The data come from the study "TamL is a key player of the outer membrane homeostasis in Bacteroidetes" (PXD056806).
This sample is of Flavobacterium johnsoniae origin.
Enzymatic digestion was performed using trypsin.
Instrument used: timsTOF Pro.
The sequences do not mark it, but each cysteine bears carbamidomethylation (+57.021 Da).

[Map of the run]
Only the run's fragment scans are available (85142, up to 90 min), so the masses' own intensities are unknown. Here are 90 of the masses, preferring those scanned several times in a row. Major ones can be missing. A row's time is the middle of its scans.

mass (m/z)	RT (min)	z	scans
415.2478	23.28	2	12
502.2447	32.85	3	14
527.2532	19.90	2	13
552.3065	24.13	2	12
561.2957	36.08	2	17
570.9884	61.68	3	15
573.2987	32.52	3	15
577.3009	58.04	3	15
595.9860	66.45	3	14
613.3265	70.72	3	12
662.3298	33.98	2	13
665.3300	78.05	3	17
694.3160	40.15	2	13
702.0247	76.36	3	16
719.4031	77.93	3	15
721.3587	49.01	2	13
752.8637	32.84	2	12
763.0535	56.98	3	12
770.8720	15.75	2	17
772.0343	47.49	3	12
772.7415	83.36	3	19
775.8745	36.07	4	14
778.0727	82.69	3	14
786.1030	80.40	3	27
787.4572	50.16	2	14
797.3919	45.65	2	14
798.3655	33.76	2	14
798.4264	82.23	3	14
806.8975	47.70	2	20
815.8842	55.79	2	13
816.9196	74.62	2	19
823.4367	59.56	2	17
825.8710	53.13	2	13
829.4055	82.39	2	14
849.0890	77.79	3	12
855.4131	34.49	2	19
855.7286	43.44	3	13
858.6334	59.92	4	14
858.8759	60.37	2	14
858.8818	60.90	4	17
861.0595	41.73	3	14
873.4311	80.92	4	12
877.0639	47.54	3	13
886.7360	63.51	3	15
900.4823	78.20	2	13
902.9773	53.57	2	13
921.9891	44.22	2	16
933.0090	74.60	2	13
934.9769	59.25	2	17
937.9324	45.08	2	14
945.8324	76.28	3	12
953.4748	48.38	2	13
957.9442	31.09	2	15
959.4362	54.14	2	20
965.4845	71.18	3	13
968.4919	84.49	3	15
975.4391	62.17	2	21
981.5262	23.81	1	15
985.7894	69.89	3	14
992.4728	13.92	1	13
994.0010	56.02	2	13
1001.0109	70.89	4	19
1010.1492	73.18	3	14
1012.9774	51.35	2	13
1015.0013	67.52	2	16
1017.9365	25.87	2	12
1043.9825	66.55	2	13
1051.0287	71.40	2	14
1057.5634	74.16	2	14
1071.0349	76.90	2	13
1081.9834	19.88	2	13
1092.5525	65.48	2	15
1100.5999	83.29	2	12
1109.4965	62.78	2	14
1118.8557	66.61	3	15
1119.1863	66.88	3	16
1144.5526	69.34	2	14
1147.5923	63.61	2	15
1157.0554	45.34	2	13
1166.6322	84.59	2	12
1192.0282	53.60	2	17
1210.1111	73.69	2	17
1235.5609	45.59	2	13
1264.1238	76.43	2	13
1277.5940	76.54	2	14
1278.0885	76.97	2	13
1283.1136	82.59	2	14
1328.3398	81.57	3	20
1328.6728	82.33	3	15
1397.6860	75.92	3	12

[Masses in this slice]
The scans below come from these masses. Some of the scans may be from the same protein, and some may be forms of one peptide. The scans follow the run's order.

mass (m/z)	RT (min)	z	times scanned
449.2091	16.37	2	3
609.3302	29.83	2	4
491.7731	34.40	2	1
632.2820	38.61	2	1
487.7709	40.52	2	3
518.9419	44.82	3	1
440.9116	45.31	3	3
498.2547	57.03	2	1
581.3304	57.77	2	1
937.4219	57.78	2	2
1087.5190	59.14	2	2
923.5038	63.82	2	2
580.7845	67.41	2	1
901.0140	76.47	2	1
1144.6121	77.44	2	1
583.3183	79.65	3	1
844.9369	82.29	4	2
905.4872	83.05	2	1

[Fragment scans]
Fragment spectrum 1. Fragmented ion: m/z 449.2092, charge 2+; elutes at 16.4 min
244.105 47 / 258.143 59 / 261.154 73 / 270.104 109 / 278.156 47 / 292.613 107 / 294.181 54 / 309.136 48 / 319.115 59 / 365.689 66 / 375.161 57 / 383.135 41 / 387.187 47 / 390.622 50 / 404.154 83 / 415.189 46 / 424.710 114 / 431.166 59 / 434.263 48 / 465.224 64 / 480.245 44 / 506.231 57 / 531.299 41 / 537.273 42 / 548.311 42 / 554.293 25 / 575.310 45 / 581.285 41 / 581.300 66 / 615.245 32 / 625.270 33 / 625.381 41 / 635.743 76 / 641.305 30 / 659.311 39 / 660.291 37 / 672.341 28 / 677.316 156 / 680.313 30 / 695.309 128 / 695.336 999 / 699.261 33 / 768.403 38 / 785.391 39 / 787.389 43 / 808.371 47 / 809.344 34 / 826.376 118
Interpretation: AMNTGFEK (0.99)
From: Chalcone isomerase-like (SAMN05444388_103442, A0A1M7D2B4)
Assigned peaks:
258.143 y2-H2O
480.245 y4
581.300 y5
677.316 y6-H2O
695.336 y6
808.371 y7-H2O
809.344 y7-NH3
826.376 y7

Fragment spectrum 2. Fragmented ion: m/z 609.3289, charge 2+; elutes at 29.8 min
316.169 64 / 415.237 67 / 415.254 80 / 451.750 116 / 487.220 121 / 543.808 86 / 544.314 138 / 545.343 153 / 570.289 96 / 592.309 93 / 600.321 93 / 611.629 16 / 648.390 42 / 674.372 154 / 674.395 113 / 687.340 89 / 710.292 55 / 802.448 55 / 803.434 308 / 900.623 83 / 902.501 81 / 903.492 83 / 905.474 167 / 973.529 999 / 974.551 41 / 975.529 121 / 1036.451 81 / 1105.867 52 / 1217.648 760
Interpretation: MIAVEEKEIR (0.99)
From: DUF4197 domain-containing protein (SAMN05444388_10568, A0A1M5NN67)
Assigned peaks:
316.169 b3
415.237 b4
451.750 y7^2
543.808 y9^2
545.343 y4
600.321 precursor-H2O^2
674.372 y5
803.434 y6
902.501 y7
973.529 y8
1217.648 precursor

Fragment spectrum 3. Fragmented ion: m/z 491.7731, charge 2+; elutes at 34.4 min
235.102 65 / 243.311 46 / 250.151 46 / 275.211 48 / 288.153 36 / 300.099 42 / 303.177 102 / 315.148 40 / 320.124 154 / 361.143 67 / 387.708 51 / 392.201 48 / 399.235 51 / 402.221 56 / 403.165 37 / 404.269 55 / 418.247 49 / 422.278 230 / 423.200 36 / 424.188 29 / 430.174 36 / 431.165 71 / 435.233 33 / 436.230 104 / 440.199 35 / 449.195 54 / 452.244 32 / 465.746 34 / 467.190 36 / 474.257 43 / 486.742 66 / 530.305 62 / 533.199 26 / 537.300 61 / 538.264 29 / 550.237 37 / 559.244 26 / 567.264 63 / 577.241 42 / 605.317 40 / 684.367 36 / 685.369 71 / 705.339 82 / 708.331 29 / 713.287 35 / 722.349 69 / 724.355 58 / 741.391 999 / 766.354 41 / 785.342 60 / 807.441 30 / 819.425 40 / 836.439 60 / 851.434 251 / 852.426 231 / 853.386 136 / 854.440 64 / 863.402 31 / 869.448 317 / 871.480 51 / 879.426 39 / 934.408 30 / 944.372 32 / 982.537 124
Interpretation: IQGFDFKK (0.99)
From: Chalcone isomerase-like (SAMN05444388_103442, A0A1M7D2B4)
Assigned peaks:
275.211 y2
320.124 internal GFD
422.278 y3
435.233 y7^2
467.190 internal GFDF
537.300 y4
538.264 internal FDFK
684.367 y5
708.331 b6
724.355 y6-NH3
741.391 y6
836.439 b7
851.434 y7-H2O
852.426 y7-NH3
869.448 y7
982.537 precursor

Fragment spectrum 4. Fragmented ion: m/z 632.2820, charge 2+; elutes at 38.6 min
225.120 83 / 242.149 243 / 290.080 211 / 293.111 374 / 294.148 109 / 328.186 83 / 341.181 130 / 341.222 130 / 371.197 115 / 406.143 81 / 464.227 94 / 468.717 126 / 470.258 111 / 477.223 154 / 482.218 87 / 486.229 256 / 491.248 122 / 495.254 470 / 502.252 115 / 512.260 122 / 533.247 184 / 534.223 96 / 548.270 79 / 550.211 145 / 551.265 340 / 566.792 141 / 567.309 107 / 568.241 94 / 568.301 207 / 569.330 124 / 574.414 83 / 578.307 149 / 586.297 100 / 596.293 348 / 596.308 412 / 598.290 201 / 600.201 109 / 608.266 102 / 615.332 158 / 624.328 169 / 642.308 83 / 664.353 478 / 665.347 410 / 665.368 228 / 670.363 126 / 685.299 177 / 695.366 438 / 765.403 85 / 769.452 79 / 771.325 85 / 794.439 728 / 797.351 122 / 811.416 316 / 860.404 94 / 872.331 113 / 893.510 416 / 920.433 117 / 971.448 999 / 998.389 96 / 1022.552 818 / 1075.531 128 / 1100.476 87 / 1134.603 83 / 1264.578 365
Interpretation: YECFLSSETK (0.99)
From: Nucleoside-diphosphate-sugar epimerase (SAMN05444388_101748, A0A1M5H8S7)
Assigned peaks:
293.111 b2
464.227 y4
477.223 y8-H2O^2
486.229 y8^2
533.247 y5-H2O
551.265 y5
600.201 b4
664.353 y6
811.416 y7
971.448 y8
998.389 b8-H2O
1100.476 y9
Probably mixed in: LQEVVVTGYQK [z=2] - b2 242.149, b4 470.258, y4 495.254, b5 569.330, y6 695.366, y7 794.439, y8 893.510, y9 1022.552

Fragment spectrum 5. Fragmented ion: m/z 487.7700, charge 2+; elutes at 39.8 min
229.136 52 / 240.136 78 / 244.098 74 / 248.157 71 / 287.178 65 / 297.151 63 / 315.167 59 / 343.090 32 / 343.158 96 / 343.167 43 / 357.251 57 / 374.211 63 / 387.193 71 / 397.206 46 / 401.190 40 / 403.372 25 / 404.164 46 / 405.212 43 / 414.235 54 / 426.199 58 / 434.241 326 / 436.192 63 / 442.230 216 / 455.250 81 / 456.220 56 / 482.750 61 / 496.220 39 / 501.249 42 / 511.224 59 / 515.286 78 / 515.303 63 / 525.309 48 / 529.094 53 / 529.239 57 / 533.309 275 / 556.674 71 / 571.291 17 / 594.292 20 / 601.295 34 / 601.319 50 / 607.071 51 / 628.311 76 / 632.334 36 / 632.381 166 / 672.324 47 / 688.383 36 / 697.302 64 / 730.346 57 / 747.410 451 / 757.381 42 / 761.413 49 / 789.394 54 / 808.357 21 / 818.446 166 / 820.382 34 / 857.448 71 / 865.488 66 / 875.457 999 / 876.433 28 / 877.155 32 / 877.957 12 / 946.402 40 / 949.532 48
Interpretation: VGADVVWTK (0.99)
From: DUF4197 domain-containing protein (SAMN05444388_10568, A0A1M5NN67)
Assigned peaks:
248.157 y2
315.167 a4
343.158 b4
374.211 y6^2
414.235 a5
434.241 y3
442.230 b5
515.303 y4-H2O
533.309 y4
632.381 y5
747.410 y6
818.446 y7
857.448 y8-H2O
875.457 y8

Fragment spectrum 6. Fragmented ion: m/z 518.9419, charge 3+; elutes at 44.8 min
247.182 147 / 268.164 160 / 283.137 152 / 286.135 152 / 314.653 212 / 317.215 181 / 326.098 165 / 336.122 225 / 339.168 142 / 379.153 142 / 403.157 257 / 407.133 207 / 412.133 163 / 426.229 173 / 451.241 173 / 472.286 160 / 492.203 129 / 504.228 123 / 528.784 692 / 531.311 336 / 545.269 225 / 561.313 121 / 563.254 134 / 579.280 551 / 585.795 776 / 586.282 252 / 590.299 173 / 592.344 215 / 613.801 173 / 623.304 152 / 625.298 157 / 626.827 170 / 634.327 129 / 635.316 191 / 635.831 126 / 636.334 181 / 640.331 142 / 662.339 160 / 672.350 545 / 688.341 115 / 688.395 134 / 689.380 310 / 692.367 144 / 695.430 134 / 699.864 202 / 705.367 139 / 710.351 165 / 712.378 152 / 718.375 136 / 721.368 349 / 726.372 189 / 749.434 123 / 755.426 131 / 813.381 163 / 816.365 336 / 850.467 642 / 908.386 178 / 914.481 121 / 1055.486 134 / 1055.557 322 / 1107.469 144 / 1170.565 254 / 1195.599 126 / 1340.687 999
Interpretation: LTAVDGFYKNEAVK (0.99)
From: DUF4197 domain-containing protein (SAMN05444388_10568, A0A1M5NN67)
Assigned peaks:
268.164 b3-H2O
317.215 y3
426.229 y7^2
585.795 y10^2
635.316 y11^2
662.339 y12-NH3^2
688.395 y6
712.378 y13-H2O^2
721.368 y13^2
1055.557 y9
1170.565 y10
1340.687 y12

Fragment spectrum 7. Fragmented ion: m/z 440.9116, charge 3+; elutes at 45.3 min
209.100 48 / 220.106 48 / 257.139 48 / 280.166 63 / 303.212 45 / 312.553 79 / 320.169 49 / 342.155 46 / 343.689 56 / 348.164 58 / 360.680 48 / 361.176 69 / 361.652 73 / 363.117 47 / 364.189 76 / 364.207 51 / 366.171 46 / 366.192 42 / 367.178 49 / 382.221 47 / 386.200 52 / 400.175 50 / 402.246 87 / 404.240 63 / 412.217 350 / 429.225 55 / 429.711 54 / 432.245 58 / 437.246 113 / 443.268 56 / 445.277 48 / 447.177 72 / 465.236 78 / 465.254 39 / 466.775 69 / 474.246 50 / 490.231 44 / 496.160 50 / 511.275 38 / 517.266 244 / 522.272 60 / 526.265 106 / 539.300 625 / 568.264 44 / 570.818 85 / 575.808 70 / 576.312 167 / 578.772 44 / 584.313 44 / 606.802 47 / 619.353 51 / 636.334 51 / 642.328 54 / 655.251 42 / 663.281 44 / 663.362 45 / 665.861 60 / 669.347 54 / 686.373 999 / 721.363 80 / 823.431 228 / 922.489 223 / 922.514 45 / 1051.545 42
Interpretation: GLVEVHFHNLR (0.99)
From: tRNA (guanine-N(1)-)-methyltransferase (trmD, A5FHV7)
Assigned peaks:
343.689 y5^2
402.246 y3
412.217 y6^2
517.266 b9^2
522.272 y4-NH3
526.265 y8^2
539.300 y4
575.808 y9^2
669.347 y5-NH3
686.373 y5
823.431 y6
922.489 y7
1051.545 y8

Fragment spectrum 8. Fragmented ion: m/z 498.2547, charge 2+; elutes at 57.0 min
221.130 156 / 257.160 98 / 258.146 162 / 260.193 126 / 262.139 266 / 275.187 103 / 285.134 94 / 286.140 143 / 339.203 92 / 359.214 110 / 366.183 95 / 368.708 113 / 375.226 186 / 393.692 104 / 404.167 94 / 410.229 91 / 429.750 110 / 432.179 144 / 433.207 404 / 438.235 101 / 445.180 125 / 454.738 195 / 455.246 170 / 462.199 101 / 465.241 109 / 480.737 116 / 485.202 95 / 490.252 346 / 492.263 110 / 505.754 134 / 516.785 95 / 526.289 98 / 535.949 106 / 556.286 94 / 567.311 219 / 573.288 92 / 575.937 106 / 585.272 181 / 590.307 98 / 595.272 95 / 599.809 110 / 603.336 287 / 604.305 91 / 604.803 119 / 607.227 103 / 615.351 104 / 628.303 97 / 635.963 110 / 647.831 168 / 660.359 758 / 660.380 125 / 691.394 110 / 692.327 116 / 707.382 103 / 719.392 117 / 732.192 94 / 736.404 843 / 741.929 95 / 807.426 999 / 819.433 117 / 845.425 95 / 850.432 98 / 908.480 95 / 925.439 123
Interpretation: STFGLDLKD (0.99)
From: DNA polymerase III subunit gamma/tau (SAMN05444388_1141, A0A1M5UHV9)
Assigned peaks:
262.139 y2
286.140 internal GLD
375.226 y3
433.207 internal FGLD
454.738 y8^2
490.252 y4
603.336 y5
660.359 y6
807.426 y7
908.480 y8

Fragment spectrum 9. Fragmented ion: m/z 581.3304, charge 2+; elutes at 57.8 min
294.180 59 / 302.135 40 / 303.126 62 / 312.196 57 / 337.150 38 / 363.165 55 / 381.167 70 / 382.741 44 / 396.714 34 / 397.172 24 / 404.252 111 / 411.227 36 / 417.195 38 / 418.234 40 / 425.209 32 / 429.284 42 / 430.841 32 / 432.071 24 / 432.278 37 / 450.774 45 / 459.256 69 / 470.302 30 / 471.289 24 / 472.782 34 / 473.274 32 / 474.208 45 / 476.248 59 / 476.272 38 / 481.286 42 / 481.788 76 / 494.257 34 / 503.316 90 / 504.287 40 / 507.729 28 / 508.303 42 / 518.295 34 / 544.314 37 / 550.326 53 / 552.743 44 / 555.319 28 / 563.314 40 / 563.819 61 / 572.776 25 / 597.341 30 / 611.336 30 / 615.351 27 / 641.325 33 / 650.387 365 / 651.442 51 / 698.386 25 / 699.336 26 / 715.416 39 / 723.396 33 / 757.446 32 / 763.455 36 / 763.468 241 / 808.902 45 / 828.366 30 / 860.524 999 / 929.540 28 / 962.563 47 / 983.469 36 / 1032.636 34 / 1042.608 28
Interpretation: EATPIFVSAVK (0.99)
From: DUF4197 domain-containing protein (SAMN05444388_10568, A0A1M5NN67)
Assigned peaks:
302.135 b3
404.252 y4
472.782 y9-NH3^2
481.286 y9^2
494.257 b5-H2O
503.316 y5
508.303 y10-NH3^2
544.314 internal PIFVS
615.351 internal PIFVSA
641.325 b6-H2O
650.387 y6
763.468 y7
860.524 y8

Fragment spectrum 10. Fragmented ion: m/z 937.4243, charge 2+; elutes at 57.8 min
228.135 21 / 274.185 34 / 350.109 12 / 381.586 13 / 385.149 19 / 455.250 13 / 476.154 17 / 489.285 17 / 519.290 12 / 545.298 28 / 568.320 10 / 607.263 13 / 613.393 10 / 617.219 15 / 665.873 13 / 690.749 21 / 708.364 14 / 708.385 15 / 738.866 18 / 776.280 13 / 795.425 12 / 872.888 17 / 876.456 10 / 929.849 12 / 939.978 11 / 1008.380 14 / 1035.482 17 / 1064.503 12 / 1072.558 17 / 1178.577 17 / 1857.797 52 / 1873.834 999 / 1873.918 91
Interpretation: WCEYYHNIYGVDVR (0.90)
From: Nucleoside-diphosphate-sugar epimerase (SAMN05444388_101748, A0A1M5H8S7)
Assigned peaks:
274.185 y2
476.154 b3
545.298 y5
708.364 y6
1072.558 y9

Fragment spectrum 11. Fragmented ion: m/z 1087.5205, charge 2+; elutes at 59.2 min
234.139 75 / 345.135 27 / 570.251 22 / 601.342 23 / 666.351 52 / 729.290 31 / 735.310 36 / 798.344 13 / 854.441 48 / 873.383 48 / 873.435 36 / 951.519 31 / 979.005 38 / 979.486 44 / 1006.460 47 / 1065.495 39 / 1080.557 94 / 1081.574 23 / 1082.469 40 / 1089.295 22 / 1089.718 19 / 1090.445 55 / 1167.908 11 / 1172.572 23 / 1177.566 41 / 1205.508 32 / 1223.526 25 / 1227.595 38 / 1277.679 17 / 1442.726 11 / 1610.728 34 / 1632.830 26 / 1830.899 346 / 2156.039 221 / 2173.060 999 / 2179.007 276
Interpretation: ENTPQYTIM[+15.9949]EPSTVYGISK (0.90)
From: Nucleoside-diphosphate-sugar epimerase (SAMN05444388_101748, A0A1M5H8S7)
Assigned peaks:
570.251 b5
951.519 y9
1080.557 y10
1205.508 b10-H2O
1223.526 b10
1227.595 y11

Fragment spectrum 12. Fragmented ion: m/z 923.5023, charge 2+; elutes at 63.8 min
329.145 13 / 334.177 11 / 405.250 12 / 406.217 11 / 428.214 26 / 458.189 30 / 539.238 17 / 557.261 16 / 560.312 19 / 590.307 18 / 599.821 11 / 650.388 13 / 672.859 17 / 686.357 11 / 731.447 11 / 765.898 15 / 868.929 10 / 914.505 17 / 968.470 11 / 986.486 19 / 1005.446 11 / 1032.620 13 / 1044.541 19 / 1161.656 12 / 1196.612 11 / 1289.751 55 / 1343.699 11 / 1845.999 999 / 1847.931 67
Interpretation: AAEDAVKEATPIFVSAVK (0.90)
From: DUF4197 domain-containing protein (SAMN05444388_10568, A0A1M5NN67)
Assigned peaks:
458.189 b5
539.238 b6-H2O
557.261 b6
590.307 b12-NH3^2
650.388 y6
914.505 precursor-H2O^2
968.470 b10-H2O
986.486 b10
1032.620 y10
1161.656 y11
1196.612 b12
1289.751 y12
1343.699 b13
1845.999 precursor

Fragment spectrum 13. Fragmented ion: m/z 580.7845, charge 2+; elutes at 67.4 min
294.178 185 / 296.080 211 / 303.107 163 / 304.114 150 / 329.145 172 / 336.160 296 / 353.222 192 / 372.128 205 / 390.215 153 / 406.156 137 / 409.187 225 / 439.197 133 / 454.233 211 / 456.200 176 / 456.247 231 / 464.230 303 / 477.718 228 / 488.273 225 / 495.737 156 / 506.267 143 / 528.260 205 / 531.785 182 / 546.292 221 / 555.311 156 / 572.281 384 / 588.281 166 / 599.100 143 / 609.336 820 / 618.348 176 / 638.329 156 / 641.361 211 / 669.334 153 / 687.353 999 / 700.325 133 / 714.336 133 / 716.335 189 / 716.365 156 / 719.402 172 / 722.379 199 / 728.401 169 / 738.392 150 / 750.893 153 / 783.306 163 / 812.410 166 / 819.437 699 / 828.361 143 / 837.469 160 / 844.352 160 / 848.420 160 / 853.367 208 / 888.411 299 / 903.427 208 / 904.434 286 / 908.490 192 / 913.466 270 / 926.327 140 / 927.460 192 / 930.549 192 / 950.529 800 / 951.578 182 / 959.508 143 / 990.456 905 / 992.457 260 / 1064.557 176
Interpretation: GLSSEVM[+15.9949]FFK (0.30); alternatively SKNNQYSYR picked at isotope +1 (0.15)
From: Protease-4 (SAMN05444388_101194, A0A1M5G010), if the peptide is right
Assigned peaks (top candidate):
294.178 y2
495.737 y8^2
572.281 precursor-NH3^2
588.281 y4
687.353 y5
903.427 y7
990.456 y8

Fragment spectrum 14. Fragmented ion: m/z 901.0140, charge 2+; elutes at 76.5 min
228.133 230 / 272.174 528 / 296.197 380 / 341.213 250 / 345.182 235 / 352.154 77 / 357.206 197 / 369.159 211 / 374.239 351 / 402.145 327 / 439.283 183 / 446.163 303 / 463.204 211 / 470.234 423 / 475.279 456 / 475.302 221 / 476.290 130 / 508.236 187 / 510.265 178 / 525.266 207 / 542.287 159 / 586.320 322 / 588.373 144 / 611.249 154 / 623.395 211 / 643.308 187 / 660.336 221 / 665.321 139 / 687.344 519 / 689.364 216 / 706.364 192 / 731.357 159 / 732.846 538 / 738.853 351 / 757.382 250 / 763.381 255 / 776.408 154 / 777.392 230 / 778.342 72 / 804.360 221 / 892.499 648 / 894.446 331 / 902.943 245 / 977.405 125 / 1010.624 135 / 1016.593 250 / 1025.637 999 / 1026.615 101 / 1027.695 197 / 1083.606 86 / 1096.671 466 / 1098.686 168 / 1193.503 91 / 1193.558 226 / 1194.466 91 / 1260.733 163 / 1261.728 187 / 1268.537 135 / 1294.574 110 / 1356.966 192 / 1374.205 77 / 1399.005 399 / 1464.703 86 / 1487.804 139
Interpretation: ISLNNYAPQVLITNLK (0.90)
From: histidine kinase (Fjoh_4193, A5FC73)
Assigned peaks:
296.197 b3-H2O
374.239 y3
475.279 y4
525.266 b5-NH3
542.287 b5
588.373 y5
687.344 b6-H2O
776.408 b7
892.499 precursor-NH3^2
1025.637 y9
1096.671 y10
1487.804 y13

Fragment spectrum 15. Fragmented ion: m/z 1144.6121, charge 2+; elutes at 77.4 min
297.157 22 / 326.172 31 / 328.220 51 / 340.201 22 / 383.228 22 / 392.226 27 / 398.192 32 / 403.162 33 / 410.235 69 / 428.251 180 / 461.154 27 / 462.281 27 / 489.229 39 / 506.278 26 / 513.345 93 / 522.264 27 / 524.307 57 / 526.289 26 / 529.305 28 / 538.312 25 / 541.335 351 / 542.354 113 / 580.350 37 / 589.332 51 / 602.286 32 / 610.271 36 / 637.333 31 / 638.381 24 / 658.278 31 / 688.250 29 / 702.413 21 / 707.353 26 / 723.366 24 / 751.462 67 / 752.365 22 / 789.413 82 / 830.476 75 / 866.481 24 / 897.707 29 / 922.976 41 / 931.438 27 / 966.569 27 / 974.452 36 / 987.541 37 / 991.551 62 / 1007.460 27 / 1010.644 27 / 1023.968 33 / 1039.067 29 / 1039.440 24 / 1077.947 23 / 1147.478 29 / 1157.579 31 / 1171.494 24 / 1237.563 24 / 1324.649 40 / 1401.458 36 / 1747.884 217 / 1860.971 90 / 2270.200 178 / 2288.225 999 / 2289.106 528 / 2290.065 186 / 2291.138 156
Interpretation: NVTLLPLDVTNYDQIQNTVK (0.90)
From: Short-chain dehydrogenase/reductase SDR (Fjoh_1309, A5FKC8)
Assigned peaks:
297.157 b3-H2O
326.172 internal PLD
410.235 b4-H2O
428.251 b4
524.307 b5-NH3
526.289 internal PLDVT
541.335 b5
589.332 y5
638.381 b6
702.413 y6
751.462 b7
830.476 y7
987.541 y17^2
1747.884 y15
1860.971 y16
2288.225 precursor

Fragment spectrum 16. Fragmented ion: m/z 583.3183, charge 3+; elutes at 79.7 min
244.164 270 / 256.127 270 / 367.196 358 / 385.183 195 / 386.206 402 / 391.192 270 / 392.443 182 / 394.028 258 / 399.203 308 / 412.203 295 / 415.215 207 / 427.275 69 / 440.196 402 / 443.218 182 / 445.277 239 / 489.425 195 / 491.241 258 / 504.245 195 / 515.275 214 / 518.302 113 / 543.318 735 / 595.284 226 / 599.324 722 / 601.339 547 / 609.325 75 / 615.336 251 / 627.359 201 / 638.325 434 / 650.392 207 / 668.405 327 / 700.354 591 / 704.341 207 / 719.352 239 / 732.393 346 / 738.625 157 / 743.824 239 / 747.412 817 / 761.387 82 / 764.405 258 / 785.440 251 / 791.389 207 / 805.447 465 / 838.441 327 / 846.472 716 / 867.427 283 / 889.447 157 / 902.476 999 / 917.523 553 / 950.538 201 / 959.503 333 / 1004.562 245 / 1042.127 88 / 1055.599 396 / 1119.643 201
Interpretation: IFWPSSIAVFGPTTPK (0.90)
From: Nucleoside-diphosphate-sugar epimerase (SAMN05444388_101748, A0A1M5H8S7)
Assigned peaks:
244.164 y2
543.318 y5
700.354 b6-H2O
747.412 y7
846.472 y8
902.476 b8
917.523 y9

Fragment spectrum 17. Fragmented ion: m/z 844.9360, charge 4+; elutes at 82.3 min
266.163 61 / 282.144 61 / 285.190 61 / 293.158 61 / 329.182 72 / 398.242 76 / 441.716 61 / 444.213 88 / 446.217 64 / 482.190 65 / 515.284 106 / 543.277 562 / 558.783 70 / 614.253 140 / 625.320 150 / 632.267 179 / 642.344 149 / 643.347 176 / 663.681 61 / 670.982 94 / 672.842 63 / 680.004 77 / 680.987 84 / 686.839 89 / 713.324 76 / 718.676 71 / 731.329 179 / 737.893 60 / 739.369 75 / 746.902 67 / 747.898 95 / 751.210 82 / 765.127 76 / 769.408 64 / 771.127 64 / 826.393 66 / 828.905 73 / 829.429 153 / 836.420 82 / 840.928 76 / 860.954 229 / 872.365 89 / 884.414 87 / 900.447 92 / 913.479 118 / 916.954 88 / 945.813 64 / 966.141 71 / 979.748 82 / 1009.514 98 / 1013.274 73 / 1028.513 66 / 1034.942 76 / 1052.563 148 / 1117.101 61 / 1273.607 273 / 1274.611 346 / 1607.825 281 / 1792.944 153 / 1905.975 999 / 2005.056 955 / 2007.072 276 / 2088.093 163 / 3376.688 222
Interpretation: LNTDVVNSGPFEVVNALDFNQIEHLVEVHK (0.90)
From: Nucleoside-diphosphate-sugar epimerase (SAMN05444388_101748, A0A1M5H8S7)
Assigned peaks:
266.163 y2-H2O
329.182 b3
398.242 internal VNAL
444.213 b4
515.284 a5
543.277 b5
625.320 b6-NH3
642.344 b6
737.893 y12-H2O^2
739.369 b7-NH3
746.902 y12^2
826.393 b8-NH3
860.954 y14^2
900.447 b9
1052.563 y18^2
1117.101 y19^2
1273.607 b12
1274.611 b12 iso1
1607.825 y13
1905.975 y16
2005.056 y17

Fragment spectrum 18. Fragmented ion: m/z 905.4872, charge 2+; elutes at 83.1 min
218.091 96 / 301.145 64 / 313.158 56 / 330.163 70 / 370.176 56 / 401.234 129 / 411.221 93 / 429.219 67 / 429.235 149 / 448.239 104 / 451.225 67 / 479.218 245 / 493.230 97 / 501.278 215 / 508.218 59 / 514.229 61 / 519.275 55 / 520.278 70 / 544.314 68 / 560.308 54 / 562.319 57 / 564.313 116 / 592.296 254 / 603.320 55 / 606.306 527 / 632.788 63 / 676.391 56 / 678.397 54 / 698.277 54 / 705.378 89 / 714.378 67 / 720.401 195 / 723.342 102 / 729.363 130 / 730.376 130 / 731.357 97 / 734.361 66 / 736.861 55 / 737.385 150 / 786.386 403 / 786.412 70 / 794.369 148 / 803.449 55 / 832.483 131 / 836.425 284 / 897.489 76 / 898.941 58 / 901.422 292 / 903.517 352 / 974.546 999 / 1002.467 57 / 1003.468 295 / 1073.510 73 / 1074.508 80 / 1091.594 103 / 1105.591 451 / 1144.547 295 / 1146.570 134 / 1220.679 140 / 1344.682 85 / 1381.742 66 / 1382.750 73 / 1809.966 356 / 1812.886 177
Interpretation: ITDVYLMAALLSATAEK (0.99)
From: Nucleoside-diphosphate-sugar epimerase (SAMN05444388_101748, A0A1M5H8S7)
Assigned peaks:
330.163 b3
411.221 b4-H2O
429.235 b4
448.239 y4
519.275 y5
592.296 b5
606.306 y6
705.378 b6
832.483 y8
836.425 b7
903.517 y9
974.546 y10
1091.594 b10
1105.591 y11
1381.742 y13
1382.750 y13 iso1
1809.966 precursor
Probably mixed in: NMVTGAAQMDGAILVVAATDGPMPQTR [z=3] - y4 501.278, y7 786.386, y8 901.422, y9 1002.467, y10 1073.510, y11 1144.547

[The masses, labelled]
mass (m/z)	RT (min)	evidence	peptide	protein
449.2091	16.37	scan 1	AMNTGFEK	Chalcone isomerase-like (A0A1M7D2B4)
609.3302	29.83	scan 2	MIAVEEKEIR	DUF4197 domain-containing protein (A0A1M5NN67)
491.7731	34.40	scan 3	IQGFDFKK	Chalcone isomerase-like (A0A1M7D2B4)
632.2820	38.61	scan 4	YECFLSSETK	Nucleoside-diphosphate-sugar epimerase (A0A1M5H8S7)
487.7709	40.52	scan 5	VGADVVWTK	DUF4197 domain-containing protein (A0A1M5NN67)
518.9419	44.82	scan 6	LTAVDGFYKNEAVK	DUF4197 domain-containing protein (A0A1M5NN67)
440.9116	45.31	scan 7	GLVEVHFHNLR	trmD
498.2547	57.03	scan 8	STFGLDLKD	DNA polymerase III subunit gamma/tau (A0A1M5UHV9)
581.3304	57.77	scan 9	EATPIFVSAVK	DUF4197 domain-containing protein (A0A1M5NN67)
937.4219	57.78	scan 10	WCEYYHNIYGVDVR	Nucleoside-diphosphate-sugar epimerase (A0A1M5H8S7)
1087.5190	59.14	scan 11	ENTPQYTIM[+15.9949]EPSTVYGISK	Nucleoside-diphosphate-sugar epimerase (A0A1M5H8S7)
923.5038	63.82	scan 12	AAEDAVKEATPIFVSAVK	DUF4197 domain-containing protein (A0A1M5NN67)
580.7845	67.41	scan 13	GLSSEVM[+15.9949]FFK (only a guess)	Protease-4 (A0A1M5G010), if the peptide is right
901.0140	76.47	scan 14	ISLNNYAPQVLITNLK	histidine kinase (A5FC73)
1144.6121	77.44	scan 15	NVTLLPLDVTNYDQIQNTVK	Short-chain dehydrogenase/reductase SDR (A5FKC8)
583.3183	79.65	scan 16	IFWPSSIAVFGPTTPK	Nucleoside-diphosphate-sugar epimerase (A0A1M5H8S7)
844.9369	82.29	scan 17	LNTDVVNSGPFEVVNALDFNQIEHLVEVHK	Nucleoside-diphosphate-sugar epimerase (A0A1M5H8S7)
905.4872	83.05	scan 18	ITDVYLMAALLSATAEK	Nucleoside-diphosphate-sugar epimerase (A0A1M5H8S7)

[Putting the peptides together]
- Scans 1 and 3: 2 peptides of Chalcone isomerase-like (SAMN05444388_103442, A0A1M7D2B4). These scans cover residues 101-108 and 161-168 of its 191 residues.
- Scans 2, 5, 6, 9 and 12: 5 peptides of DUF4197 domain-containing protein (SAMN05444388_10568, A0A1M5NN67). These scans cover residues 60-73, 106-123, 168-176 and 209-218 of its 239 residues.
- Scans 4, 10, 11, 16, 17 and 18: 6 peptides of Nucleoside-diphosphate-sugar epimerase (SAMN05444388_101748, A0A1M5H8S7). These scans cover residues 39-85, 113-147, 153-166 and 201-210 of its 312 residues.